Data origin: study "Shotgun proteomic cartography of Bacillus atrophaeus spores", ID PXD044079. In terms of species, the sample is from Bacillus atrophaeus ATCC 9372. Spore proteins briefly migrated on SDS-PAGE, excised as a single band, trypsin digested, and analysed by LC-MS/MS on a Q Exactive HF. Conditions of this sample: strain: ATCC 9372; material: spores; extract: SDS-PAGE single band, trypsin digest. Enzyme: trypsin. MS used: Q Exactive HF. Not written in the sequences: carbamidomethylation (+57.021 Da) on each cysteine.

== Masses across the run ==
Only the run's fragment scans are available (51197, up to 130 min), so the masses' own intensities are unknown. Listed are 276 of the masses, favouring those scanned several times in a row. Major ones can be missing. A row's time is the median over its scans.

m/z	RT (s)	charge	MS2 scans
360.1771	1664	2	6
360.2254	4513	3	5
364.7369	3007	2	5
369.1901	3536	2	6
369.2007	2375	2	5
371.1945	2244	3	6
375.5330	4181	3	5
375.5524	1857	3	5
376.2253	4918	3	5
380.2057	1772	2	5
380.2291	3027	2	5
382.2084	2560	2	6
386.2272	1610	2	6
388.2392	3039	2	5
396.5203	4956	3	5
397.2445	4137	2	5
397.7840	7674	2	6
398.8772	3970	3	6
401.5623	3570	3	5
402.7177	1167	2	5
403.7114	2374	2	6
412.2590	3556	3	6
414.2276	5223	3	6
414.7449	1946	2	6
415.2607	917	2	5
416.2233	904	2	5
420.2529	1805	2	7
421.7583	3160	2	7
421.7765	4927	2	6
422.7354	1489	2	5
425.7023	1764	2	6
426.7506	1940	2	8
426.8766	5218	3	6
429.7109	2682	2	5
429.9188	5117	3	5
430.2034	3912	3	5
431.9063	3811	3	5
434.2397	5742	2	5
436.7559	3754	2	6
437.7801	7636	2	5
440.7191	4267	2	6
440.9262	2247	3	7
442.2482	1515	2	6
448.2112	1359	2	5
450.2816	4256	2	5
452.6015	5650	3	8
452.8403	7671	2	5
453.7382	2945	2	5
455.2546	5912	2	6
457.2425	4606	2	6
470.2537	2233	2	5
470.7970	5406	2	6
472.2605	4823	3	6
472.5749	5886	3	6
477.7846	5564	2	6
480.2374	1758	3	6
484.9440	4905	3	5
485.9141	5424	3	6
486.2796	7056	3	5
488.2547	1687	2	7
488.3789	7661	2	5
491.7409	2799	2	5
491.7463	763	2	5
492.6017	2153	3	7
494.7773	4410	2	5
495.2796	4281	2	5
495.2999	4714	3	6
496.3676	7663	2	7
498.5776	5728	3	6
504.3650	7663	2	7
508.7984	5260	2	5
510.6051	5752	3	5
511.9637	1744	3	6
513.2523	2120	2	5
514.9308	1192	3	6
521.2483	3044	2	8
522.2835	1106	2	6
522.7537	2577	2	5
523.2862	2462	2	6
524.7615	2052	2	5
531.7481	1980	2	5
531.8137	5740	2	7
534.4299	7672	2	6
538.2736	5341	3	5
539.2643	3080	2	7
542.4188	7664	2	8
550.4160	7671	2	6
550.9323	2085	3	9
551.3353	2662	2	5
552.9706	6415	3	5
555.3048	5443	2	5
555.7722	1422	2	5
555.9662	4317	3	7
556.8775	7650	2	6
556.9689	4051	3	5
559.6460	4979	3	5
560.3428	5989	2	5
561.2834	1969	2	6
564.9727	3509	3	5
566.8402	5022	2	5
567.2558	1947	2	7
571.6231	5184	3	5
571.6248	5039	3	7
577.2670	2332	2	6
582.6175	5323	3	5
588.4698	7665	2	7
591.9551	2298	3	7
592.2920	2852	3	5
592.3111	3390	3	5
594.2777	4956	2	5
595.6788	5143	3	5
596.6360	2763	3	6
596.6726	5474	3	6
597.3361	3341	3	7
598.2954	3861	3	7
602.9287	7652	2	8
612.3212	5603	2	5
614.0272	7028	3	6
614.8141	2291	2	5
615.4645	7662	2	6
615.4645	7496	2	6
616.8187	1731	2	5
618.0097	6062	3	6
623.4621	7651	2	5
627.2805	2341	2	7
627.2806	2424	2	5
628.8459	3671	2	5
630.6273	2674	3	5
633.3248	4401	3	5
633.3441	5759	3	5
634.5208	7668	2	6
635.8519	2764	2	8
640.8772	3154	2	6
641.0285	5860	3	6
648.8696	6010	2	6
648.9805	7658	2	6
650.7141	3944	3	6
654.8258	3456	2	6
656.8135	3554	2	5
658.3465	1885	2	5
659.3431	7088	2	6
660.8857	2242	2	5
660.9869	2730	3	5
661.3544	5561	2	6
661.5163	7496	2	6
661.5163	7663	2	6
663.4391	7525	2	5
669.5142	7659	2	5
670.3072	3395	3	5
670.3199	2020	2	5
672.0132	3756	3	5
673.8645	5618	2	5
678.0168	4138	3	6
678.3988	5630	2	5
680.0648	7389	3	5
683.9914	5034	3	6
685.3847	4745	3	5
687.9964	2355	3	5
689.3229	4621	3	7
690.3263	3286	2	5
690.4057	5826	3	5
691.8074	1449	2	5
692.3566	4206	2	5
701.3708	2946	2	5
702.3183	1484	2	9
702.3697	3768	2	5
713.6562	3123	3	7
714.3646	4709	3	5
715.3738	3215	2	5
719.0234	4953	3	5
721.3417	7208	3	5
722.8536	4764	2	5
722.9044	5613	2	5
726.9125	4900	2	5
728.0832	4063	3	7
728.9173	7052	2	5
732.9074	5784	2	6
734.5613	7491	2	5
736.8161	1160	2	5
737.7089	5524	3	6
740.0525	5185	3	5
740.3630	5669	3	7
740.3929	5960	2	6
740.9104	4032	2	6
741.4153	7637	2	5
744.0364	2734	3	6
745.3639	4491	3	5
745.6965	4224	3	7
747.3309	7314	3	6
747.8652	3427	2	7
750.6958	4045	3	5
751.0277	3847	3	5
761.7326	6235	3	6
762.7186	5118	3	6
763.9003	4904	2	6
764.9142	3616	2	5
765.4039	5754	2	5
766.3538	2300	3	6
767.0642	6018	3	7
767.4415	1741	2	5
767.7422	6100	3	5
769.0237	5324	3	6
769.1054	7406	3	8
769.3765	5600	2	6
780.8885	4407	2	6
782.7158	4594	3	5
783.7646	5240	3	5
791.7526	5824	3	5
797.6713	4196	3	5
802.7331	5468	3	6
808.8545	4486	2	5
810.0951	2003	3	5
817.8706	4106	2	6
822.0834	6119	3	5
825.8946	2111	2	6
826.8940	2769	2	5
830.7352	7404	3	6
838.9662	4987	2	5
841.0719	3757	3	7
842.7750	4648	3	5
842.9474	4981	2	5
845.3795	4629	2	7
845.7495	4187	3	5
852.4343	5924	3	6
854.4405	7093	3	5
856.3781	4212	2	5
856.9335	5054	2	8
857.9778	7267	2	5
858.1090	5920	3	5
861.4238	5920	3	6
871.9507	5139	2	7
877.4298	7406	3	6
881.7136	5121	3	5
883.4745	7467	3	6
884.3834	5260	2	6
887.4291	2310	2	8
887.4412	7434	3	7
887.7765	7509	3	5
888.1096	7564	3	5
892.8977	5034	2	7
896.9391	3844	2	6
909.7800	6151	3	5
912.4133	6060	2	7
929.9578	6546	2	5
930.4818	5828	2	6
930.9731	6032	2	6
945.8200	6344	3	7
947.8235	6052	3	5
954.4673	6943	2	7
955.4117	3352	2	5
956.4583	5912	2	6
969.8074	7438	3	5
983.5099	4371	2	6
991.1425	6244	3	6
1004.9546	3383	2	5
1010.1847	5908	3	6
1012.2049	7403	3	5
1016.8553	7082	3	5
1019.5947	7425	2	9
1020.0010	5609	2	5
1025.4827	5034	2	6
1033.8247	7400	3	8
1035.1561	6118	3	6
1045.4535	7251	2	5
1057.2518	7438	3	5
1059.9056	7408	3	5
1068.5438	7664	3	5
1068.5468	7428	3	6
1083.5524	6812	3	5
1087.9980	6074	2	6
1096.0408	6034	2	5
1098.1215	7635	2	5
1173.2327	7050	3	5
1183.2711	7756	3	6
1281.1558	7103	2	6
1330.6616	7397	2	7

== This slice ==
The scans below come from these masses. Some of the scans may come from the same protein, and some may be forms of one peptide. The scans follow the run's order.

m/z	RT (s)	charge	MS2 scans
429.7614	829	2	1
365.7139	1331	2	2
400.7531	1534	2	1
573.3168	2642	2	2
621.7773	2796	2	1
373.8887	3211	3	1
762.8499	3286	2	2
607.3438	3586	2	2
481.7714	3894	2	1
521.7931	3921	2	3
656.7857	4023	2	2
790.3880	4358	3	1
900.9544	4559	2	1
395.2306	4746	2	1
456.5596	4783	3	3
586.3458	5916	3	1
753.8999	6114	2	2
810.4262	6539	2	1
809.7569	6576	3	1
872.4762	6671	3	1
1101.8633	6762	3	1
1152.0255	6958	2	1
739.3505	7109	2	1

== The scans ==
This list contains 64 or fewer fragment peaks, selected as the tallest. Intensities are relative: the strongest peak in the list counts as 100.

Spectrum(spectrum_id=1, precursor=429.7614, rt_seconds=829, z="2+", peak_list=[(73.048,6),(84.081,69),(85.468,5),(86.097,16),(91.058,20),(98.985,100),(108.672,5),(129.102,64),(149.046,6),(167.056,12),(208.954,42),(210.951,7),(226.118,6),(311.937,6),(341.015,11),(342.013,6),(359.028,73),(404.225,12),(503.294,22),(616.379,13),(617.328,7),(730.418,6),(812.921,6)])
Identified fragments: 404.225 is y4, 503.294 is y5 +V, 616.379 is y6 +I, 730.418 is y7 +N, 226.118 is b2-NH3, 84.081 is imm K-NH3, 86.097 is imm L/I
Interpretation: KNIVASAR
P(correct): 0.90

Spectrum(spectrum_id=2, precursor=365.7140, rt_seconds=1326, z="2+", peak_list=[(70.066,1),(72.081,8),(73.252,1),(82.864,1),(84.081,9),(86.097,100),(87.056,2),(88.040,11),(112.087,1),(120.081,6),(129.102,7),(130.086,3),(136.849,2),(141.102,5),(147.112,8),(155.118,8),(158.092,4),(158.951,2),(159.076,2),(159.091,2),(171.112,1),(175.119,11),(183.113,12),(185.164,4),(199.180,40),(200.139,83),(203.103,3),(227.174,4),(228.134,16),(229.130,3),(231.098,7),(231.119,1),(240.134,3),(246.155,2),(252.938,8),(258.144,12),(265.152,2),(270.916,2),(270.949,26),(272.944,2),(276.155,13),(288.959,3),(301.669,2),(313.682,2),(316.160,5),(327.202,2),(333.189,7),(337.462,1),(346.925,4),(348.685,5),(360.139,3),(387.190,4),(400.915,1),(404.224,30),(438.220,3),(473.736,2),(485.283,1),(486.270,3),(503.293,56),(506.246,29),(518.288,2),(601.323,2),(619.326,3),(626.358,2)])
Identified fragments: 175.119 is y1 +R, 246.155 is y2 +A, 333.189 is y3 +S, 404.224 is y4 +A, 503.293 is y5 +V, 228.134 is b2 +NI, 327.202 is b3 +V, 158.092 is y1-NH3, 229.130 is y2-NH3, 316.160 is y3-NH3, 485.283 is y5-H2O, 486.270 is y5-NH3, 87.056 is a1, 200.139 is a2, 159.076 is internal AS, 171.112 is internal VA, 240.134 is internal VAS-H2O, 258.144 is internal VAS, 72.081 is imm V, 86.097 is imm L/I, 112.087 is imm R-NH3
Interpretation: NIVASAR
P(correct): 0.99

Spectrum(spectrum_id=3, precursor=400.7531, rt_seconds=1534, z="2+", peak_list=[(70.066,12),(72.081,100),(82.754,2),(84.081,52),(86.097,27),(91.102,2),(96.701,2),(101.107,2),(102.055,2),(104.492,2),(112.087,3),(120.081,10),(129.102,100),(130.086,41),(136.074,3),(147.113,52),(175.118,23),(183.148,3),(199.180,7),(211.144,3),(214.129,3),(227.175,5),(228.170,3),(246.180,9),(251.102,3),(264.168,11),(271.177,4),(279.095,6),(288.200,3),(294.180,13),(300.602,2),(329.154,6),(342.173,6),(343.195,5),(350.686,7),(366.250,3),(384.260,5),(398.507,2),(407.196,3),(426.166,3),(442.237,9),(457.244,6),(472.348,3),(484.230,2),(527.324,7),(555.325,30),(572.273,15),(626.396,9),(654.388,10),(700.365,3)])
Identified fragments: 147.113 is y1 +K, 246.180 is y2 +V, 472.348 is y4 +LL, 214.129 is b2 +GR, 329.154 is b3 +D, 442.237 is b4 +L, 555.325 is b5 +L, 654.388 is b6 +V, 129.102 is y1-H2O, 130.086 is y1-NH3, 228.170 is y2-H2O, 527.324 is a5, 626.396 is a6, 199.180 is internal LL-CO, 227.175 is internal LL, 72.081 is imm V, 84.081 is imm K-NH3, 86.097 is imm L/I, 101.107 is imm K, 112.087 is imm R-NH3
Interpretation: GRDLLVK
P(correct): 0.99

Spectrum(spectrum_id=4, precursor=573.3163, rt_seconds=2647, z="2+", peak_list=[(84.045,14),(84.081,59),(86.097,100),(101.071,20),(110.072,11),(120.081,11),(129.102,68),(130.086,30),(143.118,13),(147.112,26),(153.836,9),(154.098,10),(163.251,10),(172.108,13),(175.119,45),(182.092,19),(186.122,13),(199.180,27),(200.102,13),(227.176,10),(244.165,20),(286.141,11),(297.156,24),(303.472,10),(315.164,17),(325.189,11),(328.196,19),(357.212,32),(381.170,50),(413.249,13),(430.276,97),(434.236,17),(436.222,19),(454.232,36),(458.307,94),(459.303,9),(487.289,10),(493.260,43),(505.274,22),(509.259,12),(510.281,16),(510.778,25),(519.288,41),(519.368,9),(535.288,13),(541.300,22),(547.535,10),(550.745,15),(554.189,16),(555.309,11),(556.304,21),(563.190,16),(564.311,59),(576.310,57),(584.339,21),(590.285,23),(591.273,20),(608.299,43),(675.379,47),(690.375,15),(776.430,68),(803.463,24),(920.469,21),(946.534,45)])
Identified fragments: 175.119 is y1 +R, 434.236 is y4 +TAS, 505.274 is y5 +A, 576.310 is y6 +A, 675.379 is y7 +V, 776.430 is y8 +T, 946.534 is y10 +GL, 200.102 is b2 +QA, 182.092 is b2-H2O, 454.232 is b5-NH3, 101.071 is a1, 172.108 is a2, 564.311 is p-H2O++, 315.164 is internal AATA, 84.045 is imm Q-NH3, 86.097 is imm L/I
Interpretation: QAGLTVAATASR
P(correct): 0.99

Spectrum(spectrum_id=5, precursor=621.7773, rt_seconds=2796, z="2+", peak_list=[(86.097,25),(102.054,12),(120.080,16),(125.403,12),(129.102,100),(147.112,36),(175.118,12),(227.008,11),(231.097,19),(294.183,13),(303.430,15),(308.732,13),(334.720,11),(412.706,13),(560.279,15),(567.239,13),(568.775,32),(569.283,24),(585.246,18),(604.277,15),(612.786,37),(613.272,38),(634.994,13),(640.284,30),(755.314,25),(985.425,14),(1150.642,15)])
Identified fragments: 147.112 is y1 +K, 294.183 is y2 +F, 640.284 is y4 +WC, 755.314 is y5 +D, 129.102 is y1-H2O, 585.246 is b5-H2O, 102.054 is a1, 231.097 is a2, 613.272 is p-NH3++, 120.080 is imm F
Interpretation: EETKDWCFK
P(correct): 0.99

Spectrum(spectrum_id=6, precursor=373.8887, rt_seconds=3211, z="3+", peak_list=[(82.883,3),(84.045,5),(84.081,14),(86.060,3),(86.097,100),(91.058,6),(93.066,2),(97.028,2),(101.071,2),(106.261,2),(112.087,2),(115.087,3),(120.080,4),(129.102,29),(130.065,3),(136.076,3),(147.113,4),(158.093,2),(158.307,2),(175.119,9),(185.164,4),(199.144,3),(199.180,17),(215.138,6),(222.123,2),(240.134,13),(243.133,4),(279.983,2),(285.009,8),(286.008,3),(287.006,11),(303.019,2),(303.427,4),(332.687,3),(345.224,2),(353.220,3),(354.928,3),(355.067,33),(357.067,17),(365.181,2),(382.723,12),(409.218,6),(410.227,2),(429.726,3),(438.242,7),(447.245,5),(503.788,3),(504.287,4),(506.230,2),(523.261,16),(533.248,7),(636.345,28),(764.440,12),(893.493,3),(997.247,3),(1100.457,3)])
Identified fragments: 175.119 is y1 +R, 409.218 is y3 +SF, 523.261 is y4 +N, 636.345 is y5 +L, 764.440 is y6 +K, 382.723 is y6++, 447.245 is y7++ +E, 503.788 is y8++ +I, 158.093 is y1-NH3, 506.230 is y4-NH3, 438.242 is y7-H2O++, 199.180 is a2, 215.138 is internal IE-CO, 243.133 is internal IE, 84.045 is imm E-H2O, 84.081 is imm K-NH3, 86.097 is imm L/I, 112.087 is imm R-NH3, 120.080 is imm F, 504.287 is y8++ 13C
Interpretation: IIEKLNSFR
P(correct): 0.99

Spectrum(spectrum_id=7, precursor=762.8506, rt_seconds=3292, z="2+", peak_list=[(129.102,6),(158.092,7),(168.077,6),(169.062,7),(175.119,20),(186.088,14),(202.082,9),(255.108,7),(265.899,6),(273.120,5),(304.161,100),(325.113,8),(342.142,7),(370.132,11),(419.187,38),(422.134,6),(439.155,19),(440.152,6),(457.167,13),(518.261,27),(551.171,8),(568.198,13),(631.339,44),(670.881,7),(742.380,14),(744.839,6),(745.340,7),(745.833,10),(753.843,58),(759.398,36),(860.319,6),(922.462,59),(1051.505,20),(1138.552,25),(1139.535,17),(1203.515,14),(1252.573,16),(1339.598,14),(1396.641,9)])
Identified fragments: 175.119 is y1 +R, 304.161 is y2 +E, 419.187 is y3 +D, 518.261 is y4 +V, 631.339 is y5 +L, 759.398 is y6 +Q, 922.462 is y7 +Y, 1051.505 is y8 +E, 1138.552 is y9 +S, 1252.573 is y10 +N, 1339.598 is y11 +S, 1396.641 is y12 +G, 186.088 is b2 +QG, 273.120 is b3 +S, 742.380 is y6-NH3, 168.077 is b2-H2O, 169.062 is b2-NH3, 255.108 is b3-H2O, 370.132 is b4-NH3, 457.167 is b5-NH3, 1203.515 is b11-H2O, 158.092 is a2, 753.843 is p-H2O++, 202.082 is internal SN
Interpretation: QGSNSEYQLVDER
P(correct): 0.99

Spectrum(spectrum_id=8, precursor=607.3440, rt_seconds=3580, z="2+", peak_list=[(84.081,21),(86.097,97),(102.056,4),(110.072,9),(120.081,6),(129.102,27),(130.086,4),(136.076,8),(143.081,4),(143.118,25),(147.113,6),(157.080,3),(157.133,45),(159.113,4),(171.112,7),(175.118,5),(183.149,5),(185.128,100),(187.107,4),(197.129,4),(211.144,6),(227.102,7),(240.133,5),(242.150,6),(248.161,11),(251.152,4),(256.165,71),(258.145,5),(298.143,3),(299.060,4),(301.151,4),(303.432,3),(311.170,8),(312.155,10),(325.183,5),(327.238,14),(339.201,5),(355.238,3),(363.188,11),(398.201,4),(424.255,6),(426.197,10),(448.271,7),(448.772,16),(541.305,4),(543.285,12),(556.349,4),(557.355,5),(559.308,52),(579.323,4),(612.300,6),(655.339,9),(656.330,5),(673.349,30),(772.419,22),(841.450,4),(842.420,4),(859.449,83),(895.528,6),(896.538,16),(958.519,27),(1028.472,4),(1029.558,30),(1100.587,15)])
Identified fragments: 147.113 is y1 +K, 248.161 is y2 +T, 363.188 is y3 +D, 559.308 is y5 +PV, 673.349 is y6 +N, 772.419 is y7 +V, 859.449 is y8 +S, 958.519 is y9 +V, 1029.558 is y10 +A, 1100.587 is y11 +A, 185.128 is b2 +IA, 256.165 is b3 +A, 355.238 is b4 +V, 129.102 is y1-H2O, 130.086 is y1-NH3, 541.305 is y5-H2O, 655.339 is y6-H2O, 656.330 is y6-NH3, 841.450 is y8-H2O, 842.420 is y8-NH3, 424.255 is b5-H2O, 157.133 is a2, 327.238 is a4, 143.081 is internal AA, 143.118 is internal AV-CO, 159.113 is internal VS-CO, 171.112 is internal AV, 187.107 is internal VS, 197.129 is internal PV, 240.133 is internal AVS-H2O, 242.150 is internal AAV, 258.145 is internal AVS, 301.151 is internal SVN, 311.170 is internal VNP, 312.155 is internal PVD, 398.201 is internal SVNP, 426.197 is internal NPVD, 84.081 is imm K-NH3, 86.097 is imm L/I
Interpretation: IAAVSVNPVDTK
P(correct): 0.99

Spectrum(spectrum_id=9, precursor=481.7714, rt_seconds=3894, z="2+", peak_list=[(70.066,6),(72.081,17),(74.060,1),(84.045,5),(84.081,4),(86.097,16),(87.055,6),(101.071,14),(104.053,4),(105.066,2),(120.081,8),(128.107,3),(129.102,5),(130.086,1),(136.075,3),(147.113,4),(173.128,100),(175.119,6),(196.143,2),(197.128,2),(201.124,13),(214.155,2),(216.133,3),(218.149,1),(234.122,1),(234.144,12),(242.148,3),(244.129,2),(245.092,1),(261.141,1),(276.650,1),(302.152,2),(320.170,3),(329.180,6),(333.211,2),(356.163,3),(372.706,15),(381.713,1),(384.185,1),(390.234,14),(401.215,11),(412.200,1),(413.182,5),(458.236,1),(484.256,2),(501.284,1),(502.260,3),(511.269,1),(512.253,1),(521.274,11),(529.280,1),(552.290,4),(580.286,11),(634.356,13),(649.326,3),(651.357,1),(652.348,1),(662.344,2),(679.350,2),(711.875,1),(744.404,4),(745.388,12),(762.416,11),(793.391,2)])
Identified fragments: 147.113 is y1 +K, 234.144 is y2 +S, 333.211 is y3 +V, 390.234 is y4 +G, 521.274 is y5 +M, 261.141 is y5++, 634.356 is y6 +L, 762.416 is y7 +Q, 381.713 is y7++, 201.124 is b2 +SI, 329.180 is b3 +Q, 129.102 is y1-H2O, 130.086 is y1-NH3, 216.133 is y2-H2O, 744.404 is y7-H2O, 745.388 is y7-NH3, 372.706 is y7-H2O++, 173.128 is a2, 214.155 is internal IQ-CO, 242.148 is internal IQ, 244.129 is internal GVS, 302.152 is internal LMG, 72.081 is imm V, 84.045 is imm Q-NH3, 84.081 is imm K-NH3, 86.097 is imm L/I, 101.071 is imm Q, 104.053 is imm M
Interpretation: SIQLMGVSK
P(correct): 0.99

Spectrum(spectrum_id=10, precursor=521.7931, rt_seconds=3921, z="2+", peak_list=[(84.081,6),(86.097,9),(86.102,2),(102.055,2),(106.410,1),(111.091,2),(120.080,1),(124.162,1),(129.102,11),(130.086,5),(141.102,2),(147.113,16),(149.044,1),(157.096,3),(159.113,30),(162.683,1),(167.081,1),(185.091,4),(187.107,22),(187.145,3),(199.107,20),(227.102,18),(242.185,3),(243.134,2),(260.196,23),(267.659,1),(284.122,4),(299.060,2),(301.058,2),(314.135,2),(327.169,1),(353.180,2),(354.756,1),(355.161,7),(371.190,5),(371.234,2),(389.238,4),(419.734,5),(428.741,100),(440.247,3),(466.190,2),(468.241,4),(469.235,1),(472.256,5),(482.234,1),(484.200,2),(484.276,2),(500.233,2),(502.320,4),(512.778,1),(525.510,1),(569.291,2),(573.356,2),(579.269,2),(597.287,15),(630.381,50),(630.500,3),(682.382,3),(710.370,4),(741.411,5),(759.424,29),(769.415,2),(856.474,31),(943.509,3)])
Identified fragments: 147.113 is y1 +K, 260.196 is y2 +L, 389.238 is y3 +E, 502.320 is y4 +L, 573.356 is y5 +A, 630.381 is y6 +G, 759.424 is y7 +E, 856.474 is y8 +P, 428.741 is y8++, 943.509 is y9 +S, 472.256 is y9++, 187.107 is b2 +VS, 129.102 is y1-H2O, 130.086 is y1-NH3, 242.185 is y2-H2O, 741.411 is y7-H2O, 419.734 is y8-H2O++, 159.113 is a2, 157.096 is internal SP-CO, 167.081 is internal SP-H2O, 185.091 is internal SP, 199.107 is internal PE-CO, 227.102 is internal PE, 243.134 is internal LE, 284.122 is internal PEG, 314.135 is internal SPE, 355.161 is internal PEGA, 371.190 is internal EGAL, 468.241 is internal PEGAL, 597.287 is internal PEGALE, 84.081 is imm K-NH3, 86.097 is imm L/I, 102.055 is imm E
Interpretation: VSPEGALELK
P(correct): 0.99

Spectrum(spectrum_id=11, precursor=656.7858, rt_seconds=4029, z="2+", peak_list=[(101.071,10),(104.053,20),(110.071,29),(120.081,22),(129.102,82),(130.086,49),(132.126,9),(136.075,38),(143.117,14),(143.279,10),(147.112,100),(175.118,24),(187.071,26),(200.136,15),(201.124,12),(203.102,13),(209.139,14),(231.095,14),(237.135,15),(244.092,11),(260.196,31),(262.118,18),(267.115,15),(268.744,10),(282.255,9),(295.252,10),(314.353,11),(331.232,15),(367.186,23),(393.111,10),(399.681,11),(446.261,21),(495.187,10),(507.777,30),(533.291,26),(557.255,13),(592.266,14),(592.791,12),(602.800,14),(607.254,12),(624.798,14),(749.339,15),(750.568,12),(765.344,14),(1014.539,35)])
Identified fragments: no assignments
Interpretation: none found

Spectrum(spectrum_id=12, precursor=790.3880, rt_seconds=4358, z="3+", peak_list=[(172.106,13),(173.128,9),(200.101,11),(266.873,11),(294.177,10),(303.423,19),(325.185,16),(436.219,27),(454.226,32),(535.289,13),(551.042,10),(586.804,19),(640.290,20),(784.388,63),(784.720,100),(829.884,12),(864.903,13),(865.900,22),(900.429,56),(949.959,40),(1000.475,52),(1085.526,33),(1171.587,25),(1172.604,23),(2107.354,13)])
Identified fragments: 294.177 is y2 +FK, 640.290 is y4 +WC, 864.903 is y14++, 900.429 is y15++ +A, 949.959 is y16++ +V, 1000.475 is y17++ +T, 1085.526 is y19++ +GL, 200.101 is b2 +QA, 454.226 is b5-NH3, 172.106 is a2, 784.388 is p-H2O+++, 784.720 is p-NH3+++
Interpretation: QAGLTVAATASREETKDWCFK
P(correct): 0.90

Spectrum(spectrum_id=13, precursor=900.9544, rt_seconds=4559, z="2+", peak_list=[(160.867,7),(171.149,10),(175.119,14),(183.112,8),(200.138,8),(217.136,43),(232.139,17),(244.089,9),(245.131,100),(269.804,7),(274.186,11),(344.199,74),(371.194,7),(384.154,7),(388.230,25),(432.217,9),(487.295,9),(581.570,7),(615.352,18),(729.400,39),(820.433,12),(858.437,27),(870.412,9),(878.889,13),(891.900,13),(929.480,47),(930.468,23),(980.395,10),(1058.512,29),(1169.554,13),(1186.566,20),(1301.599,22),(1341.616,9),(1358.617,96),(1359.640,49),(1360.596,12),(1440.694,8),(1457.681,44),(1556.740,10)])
Identified fragments: no assignments
Interpretation: unknown

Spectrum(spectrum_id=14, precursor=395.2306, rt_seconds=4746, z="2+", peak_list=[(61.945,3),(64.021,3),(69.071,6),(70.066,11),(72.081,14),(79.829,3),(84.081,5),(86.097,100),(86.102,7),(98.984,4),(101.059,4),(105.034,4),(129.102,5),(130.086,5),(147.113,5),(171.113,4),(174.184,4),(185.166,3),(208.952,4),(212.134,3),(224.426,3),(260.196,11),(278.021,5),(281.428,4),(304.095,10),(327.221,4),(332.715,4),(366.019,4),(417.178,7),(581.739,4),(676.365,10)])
Identified fragments: 147.113 is y1 +K, 260.196 is y2 +L, 676.365 is y6, 171.113 is b2 +IG, 417.178 is b4 +MD, 129.102 is y1-H2O, 130.086 is y1-NH3, 304.095 is internal GMD, 84.081 is imm K-NH3, 86.097 is imm L/I
Interpretation: IGMDILK
P(correct): 0.99

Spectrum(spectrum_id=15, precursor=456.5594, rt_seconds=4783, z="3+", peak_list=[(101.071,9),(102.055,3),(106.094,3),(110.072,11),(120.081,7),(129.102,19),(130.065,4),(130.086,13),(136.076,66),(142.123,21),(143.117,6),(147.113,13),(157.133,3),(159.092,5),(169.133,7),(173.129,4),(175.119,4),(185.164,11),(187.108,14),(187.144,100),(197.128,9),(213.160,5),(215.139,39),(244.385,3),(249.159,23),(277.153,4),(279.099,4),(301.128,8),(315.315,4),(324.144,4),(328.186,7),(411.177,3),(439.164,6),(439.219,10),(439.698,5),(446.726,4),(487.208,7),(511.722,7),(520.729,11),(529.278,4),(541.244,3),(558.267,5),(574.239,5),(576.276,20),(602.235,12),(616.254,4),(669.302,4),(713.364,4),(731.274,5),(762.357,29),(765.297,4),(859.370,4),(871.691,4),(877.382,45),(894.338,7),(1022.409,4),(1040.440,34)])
Identified fragments: 147.113 is y1 +K, 439.219 is y3 +YE, 576.276 is y4 +H, 762.357 is y5 +W, 877.382 is y6 +D, 1040.440 is y7 +Y, 520.729 is y7++, 215.139 is b2 +IT, 129.102 is y1-H2O, 130.086 is y1-NH3, 558.267 is y4-H2O, 859.370 is y6-H2O, 511.722 is y7-H2O++, 197.128 is b2-H2O, 187.144 is a2, 249.159 is internal LY-CO, 277.153 is internal LY, 279.099 is internal YD, 301.128 is internal HY, 324.144 is internal WH, 487.208 is internal WHY, 602.235 is internal YDWH, 616.254 is internal WHYE, 102.055 is imm E, 110.072 is imm H, 136.076 is imm Y, 159.092 is imm W
Interpretation: ITLYDWHYEK
P(correct): 0.99

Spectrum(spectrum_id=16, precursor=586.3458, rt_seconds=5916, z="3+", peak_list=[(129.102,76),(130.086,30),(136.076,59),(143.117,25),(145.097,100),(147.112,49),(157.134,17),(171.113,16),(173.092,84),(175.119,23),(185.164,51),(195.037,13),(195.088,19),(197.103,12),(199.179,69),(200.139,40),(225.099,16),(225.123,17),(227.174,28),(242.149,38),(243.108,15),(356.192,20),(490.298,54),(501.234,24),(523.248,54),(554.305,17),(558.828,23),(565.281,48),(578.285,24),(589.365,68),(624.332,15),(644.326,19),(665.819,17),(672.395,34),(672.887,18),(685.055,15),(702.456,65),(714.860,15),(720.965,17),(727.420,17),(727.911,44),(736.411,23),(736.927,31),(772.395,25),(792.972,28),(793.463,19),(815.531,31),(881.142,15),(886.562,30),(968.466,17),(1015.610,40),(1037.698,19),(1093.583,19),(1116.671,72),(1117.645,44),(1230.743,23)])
Identified fragments: 147.112 is y1 +K, 490.298 is y4 +SQK, 589.365 is y5 +V, 702.456 is y6 +I, 815.531 is y7 +L, 886.562 is y8 +A, 1015.610 is y9 +E, 558.828 is y10++ +T, 672.395 is y12++ +NI, 792.972 is y14++ +LQ, 173.092 is b2 +TA, 129.102 is y1-H2O, 130.086 is y1-NH3, 727.420 is y13-H2O++, 727.911 is y13-NH3++, 624.332 is b6-NH3, 145.097 is a2, 199.179 is internal LI-CO, 227.174 is internal LI, 242.149 is internal LQ, 243.108 is internal QN, 356.192 is internal LQN
Interpretation: TALQNITEALIVSQKK
P(correct): 0.99

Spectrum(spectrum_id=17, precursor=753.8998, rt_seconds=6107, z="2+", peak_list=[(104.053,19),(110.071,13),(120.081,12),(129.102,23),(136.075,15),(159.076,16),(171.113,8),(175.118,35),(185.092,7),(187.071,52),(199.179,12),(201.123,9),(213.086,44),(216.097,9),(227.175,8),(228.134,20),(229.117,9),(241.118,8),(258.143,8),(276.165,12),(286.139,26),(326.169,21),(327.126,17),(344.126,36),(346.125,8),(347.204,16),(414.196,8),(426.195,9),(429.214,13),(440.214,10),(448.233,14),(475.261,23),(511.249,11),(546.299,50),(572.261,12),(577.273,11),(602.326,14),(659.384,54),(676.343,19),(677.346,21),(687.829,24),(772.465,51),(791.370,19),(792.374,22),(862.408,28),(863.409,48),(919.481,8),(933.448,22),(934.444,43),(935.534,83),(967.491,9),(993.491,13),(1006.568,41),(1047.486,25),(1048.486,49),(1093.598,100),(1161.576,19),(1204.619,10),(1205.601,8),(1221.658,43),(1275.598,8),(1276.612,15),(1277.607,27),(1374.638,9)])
Identified fragments: 175.118 is y1 +R, 276.165 is y2 +T, 347.204 is y3 +A, 475.261 is y4 +Q, 546.299 is y5 +A, 659.384 is y6 +L, 772.465 is y7 +L, 935.534 is y8 +Y, 1006.568 is y9 +A, 1093.598 is y10 +S, 1221.658 is y11 +Q, 187.071 is b2 +DA, 286.139 is b3 +V, 414.196 is b4 +Q, 572.261 is b6 +SA, 1204.619 is y11-NH3, 602.326 is y11-H2O++, 159.076 is a2, 258.143 is a3, 171.113 is internal AV, 199.179 is internal LL-CO, 216.097 is internal QS, 227.175 is internal LL, 228.134 is internal VQ, 136.075 is imm Y
Interpretation: DAVQSAYLLAQATR
P(correct): 0.99
Further peaks fit a co-eluting peptide: MPDLNAADVEAAMR [z=2] - 344.126 is b3, 448.233 is y4, 577.273 is y5, 676.343 is y6, 791.370 is y7, 862.408 is y8, 933.448 is y9, 1047.486 is y10, 1275.598 is y12

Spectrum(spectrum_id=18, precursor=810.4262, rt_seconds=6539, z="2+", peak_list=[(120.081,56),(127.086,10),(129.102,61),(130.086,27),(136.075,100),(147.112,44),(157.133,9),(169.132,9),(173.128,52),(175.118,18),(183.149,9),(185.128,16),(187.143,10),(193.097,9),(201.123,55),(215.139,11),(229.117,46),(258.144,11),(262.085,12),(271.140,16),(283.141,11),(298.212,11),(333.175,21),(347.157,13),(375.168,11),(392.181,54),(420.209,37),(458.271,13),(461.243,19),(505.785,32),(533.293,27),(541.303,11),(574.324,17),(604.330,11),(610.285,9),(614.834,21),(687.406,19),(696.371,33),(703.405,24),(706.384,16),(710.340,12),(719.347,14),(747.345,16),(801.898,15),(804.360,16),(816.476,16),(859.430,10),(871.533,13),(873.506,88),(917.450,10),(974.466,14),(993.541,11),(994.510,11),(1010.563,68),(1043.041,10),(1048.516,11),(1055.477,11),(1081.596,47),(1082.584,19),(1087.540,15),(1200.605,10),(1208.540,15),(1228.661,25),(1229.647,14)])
Identified fragments: 147.112 is y1 +K, 333.175 is y3 +GE, 420.209 is y4 +S, 533.293 is y5 +L, 703.405 is y7 +GI, 816.476 is y8 +L, 873.506 is y9 +G, 1010.563 is y10 +H, 505.785 is y10++, 1081.596 is y11 +A, 541.303 is y11++, 1228.661 is y12 +F, 614.834 is y12++, 696.371 is y13++ +Y, 229.117 is b2 +DL, 392.181 is b3 +Y, 610.285 is b5 +FA, 747.345 is b6 +H, 804.360 is b7 +G, 917.450 is b8 +L, 974.466 is b9 +G, 1087.540 is b10 +I, 129.102 is y1-H2O, 130.086 is y1-NH3, 258.144 is y2-H2O, 993.541 is y10-NH3, 201.123 is a2, 719.347 is a6, 801.898 is p-NH3++, 120.081 is imm F, 136.075 is imm Y
Interpretation: DLYFAHGLGILSGEK
P(correct): 0.99

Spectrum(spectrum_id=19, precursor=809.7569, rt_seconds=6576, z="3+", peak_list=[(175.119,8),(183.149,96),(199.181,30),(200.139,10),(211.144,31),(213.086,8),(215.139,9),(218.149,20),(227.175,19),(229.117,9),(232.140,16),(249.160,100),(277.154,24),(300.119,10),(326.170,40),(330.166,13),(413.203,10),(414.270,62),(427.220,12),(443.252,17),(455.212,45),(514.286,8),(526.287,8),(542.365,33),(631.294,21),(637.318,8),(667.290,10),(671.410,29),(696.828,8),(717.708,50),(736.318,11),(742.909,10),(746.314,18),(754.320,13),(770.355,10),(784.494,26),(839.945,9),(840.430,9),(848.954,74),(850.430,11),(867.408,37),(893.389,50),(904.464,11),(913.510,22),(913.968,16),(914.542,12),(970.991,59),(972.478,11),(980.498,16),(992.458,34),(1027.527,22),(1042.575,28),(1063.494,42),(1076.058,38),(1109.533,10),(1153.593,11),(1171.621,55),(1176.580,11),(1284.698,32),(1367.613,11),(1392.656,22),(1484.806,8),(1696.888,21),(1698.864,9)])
Identified fragments: 218.149 is y2 +AK, 414.270 is y4 +PV, 542.365 is y5 +K, 671.410 is y6 +E, 784.494 is y7 +I, 1042.575 is y9 +EE, 1171.621 is y10 +E, 1284.698 is y11 +I, 1484.806 is y13 +SL, 742.909 is y13++, 1696.888 is y15 +PD, 848.954 is y15++, 970.991 is y17++ +DE, 1027.527 is y18++ +I, 1076.058 is y19++ +P, 717.708 is y19+++, 277.154 is b2 +YL, 200.139 is y2-H2O, 1153.593 is y10-H2O, 839.945 is y15-H2O++, 840.430 is y15-NH3++, 904.464 is y16-H2O++, 249.160 is a2, 183.149 is internal LP-CO, 199.181 is internal LI-CO, 211.144 is internal LP, 213.086 is internal PD, 227.175 is internal LI, 229.117 is internal ID, 300.119 is internal PDS, 326.170 is internal PID, 413.203 is internal PDSL, 443.252 is internal SLIE, 455.212 is internal PIDE, 526.287 is internal PDSLI, 667.290 is internal PIDEPD
Interpretation: YLPIDEPDSLIEEEIEKPVAK
P(correct): 0.99

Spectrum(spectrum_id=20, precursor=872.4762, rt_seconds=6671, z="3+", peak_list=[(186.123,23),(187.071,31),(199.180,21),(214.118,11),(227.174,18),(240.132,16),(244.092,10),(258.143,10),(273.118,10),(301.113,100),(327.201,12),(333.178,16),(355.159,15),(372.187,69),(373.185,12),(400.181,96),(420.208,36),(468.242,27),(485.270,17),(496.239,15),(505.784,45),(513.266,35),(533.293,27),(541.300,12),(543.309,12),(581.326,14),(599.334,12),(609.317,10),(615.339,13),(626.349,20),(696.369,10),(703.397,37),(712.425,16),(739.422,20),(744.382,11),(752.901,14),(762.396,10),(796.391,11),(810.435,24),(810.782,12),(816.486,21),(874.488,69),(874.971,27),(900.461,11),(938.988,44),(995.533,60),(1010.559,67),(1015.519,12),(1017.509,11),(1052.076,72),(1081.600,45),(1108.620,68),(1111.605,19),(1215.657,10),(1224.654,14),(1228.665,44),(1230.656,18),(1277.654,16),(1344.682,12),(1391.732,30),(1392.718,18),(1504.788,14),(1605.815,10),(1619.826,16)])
Compared with scan 18, the neutral mass is about 995.57 Da heavier. Recurring here: that scan's y7, y8, y10, y10++, y11, y11++, y12 and y13++.
Identified fragments: 333.178 is y3 +GEK, 420.208 is y4 +S, 533.293 is y5 +L, 703.397 is y7 +GI, 816.486 is y8 +L, 1010.559 is y10 +HG, 505.784 is y10++, 1081.600 is y11 +A, 541.300 is y11++, 1228.665 is y12 +F, 1391.732 is y13 +Y, 696.369 is y13++, 752.901 is y14++ +L, 1619.826 is y15 +D, 810.435 is y15++, 938.988 is y17++ +EK, 995.533 is y18++ +L, 1052.076 is y19++ +L, 1108.620 is y20++ +I, 187.071 is b2 +GE, 301.113 is b3 +N, 400.181 is b4 +V, 513.266 is b5 +I, 626.349 is b6 +L, 739.422 is b7 +L, 1111.605 is b10 +EKD, 900.461 is b16++, 258.143 is y2-H2O, 496.239 is b5-NH3, 609.317 is b6-NH3, 273.118 is a3, 372.187 is a4, 485.270 is a5, 186.123 is internal NV-CO, 199.180 is internal IL-CO, 214.118 is internal NV, 227.174 is internal IL, 244.092 is internal EN, 327.201 is internal NVI
Interpretation: GENVILLEKDLYFAHGLGILSGEK
P(correct): 0.99

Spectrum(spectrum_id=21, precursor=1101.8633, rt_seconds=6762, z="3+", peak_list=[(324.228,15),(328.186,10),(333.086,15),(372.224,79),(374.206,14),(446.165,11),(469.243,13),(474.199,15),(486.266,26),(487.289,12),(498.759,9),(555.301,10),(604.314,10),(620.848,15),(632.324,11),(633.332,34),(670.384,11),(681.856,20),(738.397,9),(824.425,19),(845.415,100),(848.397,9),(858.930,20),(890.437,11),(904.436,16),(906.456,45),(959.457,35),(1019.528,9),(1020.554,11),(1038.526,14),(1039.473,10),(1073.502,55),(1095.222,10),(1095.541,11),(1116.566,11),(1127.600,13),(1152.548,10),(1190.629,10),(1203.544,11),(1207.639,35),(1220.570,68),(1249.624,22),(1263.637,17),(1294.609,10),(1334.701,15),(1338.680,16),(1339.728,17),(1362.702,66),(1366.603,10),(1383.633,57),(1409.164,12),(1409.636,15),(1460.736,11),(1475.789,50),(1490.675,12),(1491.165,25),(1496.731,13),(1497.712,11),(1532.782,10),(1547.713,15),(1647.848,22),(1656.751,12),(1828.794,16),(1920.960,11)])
Identified fragments: 372.224 is y3 +PQK, 486.266 is y4 +N, 633.332 is y5 +F, 845.415 is y7 +PD, 959.457 is y8 +N, 1073.502 is y9 +N, 1220.570 is y10 +F, 1383.633 is y11 +Y, 1496.731 is y12 +L, 1656.751 is y13 +C, 1828.794 is y15 +GD, 1409.164 is y24++, 1490.675 is y25++ +Y, 324.228 is b3 +LPI, 487.289 is b4 +Y, 1116.566 is b10, 1263.637 is b11 +F, 632.324 is b11++, 1362.702 is b12 +V, 681.856 is b12++, 1475.789 is b13 +I, 738.397 is b13++, 1647.848 is b15 +GD, 824.425 is b15++, 904.436 is b16++ +C, 1920.960 is b17 +L, 469.243 is y4-NH3, 1203.544 is y10-NH3, 1366.603 is y11-NH3, 1334.701 is a12, 333.086 is internal GDC, 374.206 is internal PIY, 474.199 is internal NPDF, 1491.165 is y25++ 13C
Interpretation: LPIYTEAGRDFVIGDCLYFNNPDFNPQK
P(correct): 0.99

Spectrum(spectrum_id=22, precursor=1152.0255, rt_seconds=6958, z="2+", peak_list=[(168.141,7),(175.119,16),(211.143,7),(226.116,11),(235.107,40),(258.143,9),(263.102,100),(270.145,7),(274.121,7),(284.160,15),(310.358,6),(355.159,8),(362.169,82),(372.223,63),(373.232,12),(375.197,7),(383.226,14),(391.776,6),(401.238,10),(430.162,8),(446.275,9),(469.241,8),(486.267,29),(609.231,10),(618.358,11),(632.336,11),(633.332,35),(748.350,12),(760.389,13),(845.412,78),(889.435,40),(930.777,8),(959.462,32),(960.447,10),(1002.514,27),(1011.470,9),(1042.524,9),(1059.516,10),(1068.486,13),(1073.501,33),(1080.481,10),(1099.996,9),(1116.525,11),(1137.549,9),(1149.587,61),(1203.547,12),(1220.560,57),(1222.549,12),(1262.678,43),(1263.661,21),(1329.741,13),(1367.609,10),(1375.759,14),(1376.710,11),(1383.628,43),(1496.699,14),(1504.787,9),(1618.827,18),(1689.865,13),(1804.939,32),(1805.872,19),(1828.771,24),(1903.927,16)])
Against scan 21, the neutral mass is about 1000.53 Da lighter. The peaks in common include scan 21's y5, y7, y8, y9, y10, y11, y12 and y15. Shifted by that mass: that scan's b11 to 263.102 (b2 here), b12 to 362.169 (b3 here).
Identified fragments: 372.223 is y3 +PQK, 486.267 is y4 +N, 633.332 is y5 +F, 748.350 is y6 +D, 845.412 is y7 +P, 959.462 is y8 +N, 1073.501 is y9 +N, 1220.560 is y10 +F, 1383.628 is y11 +Y, 1496.699 is y12 +L, 1828.771 is y15 +GDC, 263.102 is b2 +DF, 362.169 is b3 +V, 258.143 is y2-NH3, 469.241 is y4-NH3, 1203.547 is y10-NH3, 235.107 is a2, 226.116 is internal PQ, 274.121 is internal CL
Interpretation: DFVIGDCLYFNNPDFNPQK
P(correct): 0.99

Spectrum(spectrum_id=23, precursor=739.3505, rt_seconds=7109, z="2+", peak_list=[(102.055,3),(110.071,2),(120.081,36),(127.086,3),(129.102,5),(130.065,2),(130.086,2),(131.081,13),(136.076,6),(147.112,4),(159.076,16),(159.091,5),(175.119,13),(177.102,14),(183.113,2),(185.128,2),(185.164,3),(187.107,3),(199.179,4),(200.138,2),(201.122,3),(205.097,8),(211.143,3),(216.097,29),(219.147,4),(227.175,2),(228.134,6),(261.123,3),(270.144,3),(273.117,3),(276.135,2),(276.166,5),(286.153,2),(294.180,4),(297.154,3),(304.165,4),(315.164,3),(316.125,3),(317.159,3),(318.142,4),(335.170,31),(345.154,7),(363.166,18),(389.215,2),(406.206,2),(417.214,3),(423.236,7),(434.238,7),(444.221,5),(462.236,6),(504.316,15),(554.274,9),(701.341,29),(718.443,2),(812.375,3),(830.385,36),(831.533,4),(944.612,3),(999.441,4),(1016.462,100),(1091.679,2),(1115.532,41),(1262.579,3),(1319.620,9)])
Identified fragments: 175.119 is y1 +R, 276.166 is y2 +T, 423.236 is y3 +F, 554.274 is y4 +M, 701.341 is y5 +F, 830.385 is y6 +E, 1016.462 is y7 +W, 1115.532 is y8 +V, 1319.620 is y10 +GF, 159.076 is b2 +SA, 216.097 is b3 +G, 363.166 is b4 +F, 462.236 is b5 +V, 406.206 is y3-NH3, 812.375 is y6-H2O, 999.441 is y7-NH3, 345.154 is b4-H2O, 444.221 is b5-H2O, 131.081 is a2, 335.170 is a4, 434.238 is a5, 177.102 is internal GF-CO, 205.097 is internal GF, 276.135 is internal AGF, 286.153 is internal VW, 304.165 is internal GFV, 102.055 is imm E, 120.081 is imm F, 159.091 is imm W
Interpretation: SAGFVWEFMFTR
P(correct): 0.99

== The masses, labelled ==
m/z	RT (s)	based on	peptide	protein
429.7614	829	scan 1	KNIVASAR	tgl
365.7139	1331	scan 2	NIVASAR	tgl
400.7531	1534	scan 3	GRDLLVK	Zinc-type alcohol dehydrogenase-like protein (A0ABM5LU97)
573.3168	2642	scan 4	QAGLTVAATASR	Zinc-type alcohol dehydrogenase-like protein (A0ABM5LU97)
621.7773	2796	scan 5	EETKDWCFK	Zinc-type alcohol dehydrogenase-like protein (A0ABM5LU97)
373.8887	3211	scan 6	IIEKLNSFR	tgl
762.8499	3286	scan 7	QGSNSEYQLVDER	Zinc-type alcohol dehydrogenase-like protein (A0ABM5LU97)
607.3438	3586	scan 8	IAAVSVNPVDTK	Zinc-type alcohol dehydrogenase-like protein (A0ABM5LU97)
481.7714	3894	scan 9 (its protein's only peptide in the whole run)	SIQLMGVSK	GlcU (A0ABM5M4G6) (rests on one peptide)
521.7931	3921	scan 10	VSPEGALELK	tgl
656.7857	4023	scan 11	unknown	-
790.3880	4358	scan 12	QAGLTVAATASREETKDWCFK	Zinc-type alcohol dehydrogenase-like protein (A0ABM5LU97)
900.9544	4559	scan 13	unknown	-
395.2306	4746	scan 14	IGMDILK	ABC transporter ATP-binding protein (A0ABN3ZKC2)
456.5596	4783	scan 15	ITLYDWHYEK	tgl
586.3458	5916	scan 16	TALQNITEALIVSQKK	ABC transporter ATP-binding protein (A0ABN3ZKC2)
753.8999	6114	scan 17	DAVQSAYLLAQATR	tgl
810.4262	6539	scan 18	DLYFAHGLGILSGEK	tgl
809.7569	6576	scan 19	YLPIDEPDSLIEEEIEKPVAK	Zinc-type alcohol dehydrogenase-like protein (A0ABM5LU97)
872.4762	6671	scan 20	GENVILLEKDLYFAHGLGILSGEK	tgl
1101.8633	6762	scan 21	LPIYTEAGRDFVIGDCLYFNNPDFNPQK	tgl
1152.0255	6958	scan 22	DFVIGDCLYFNNPDFNPQK	tgl
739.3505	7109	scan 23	SAGFVWEFMFTR	Zinc-type alcohol dehydrogenase-like protein (A0ABM5LU97)

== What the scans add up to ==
- Scans 1, 2, 6, 10, 15, 17, 18, 20, 21 and 22: 10 peptides of Protein-glutamine gamma-glutamyltransferase (tgl, A0ABN3ZEE8). These scans cover residues 53-60, 84-93, 144-181, 186-218 and 221-234 of its 245 residues.
- Scans 3, 4, 5, 7, 8, 12, 19 and 23: 8 peptides of Zinc-type alcohol dehydrogenase-like protein (BATR1942_01760, A0ABM5LU97). These scans cover residues 9-48, 96-108, 170-190 and 260-271 of its 335 residues.
- Scans 14 and 16: 2 peptides of ABC transporter ATP-binding protein (BATR1942_20565, A0ABN3ZKC2). These scans cover residues 96-111 and 119-125 of its 249 residues.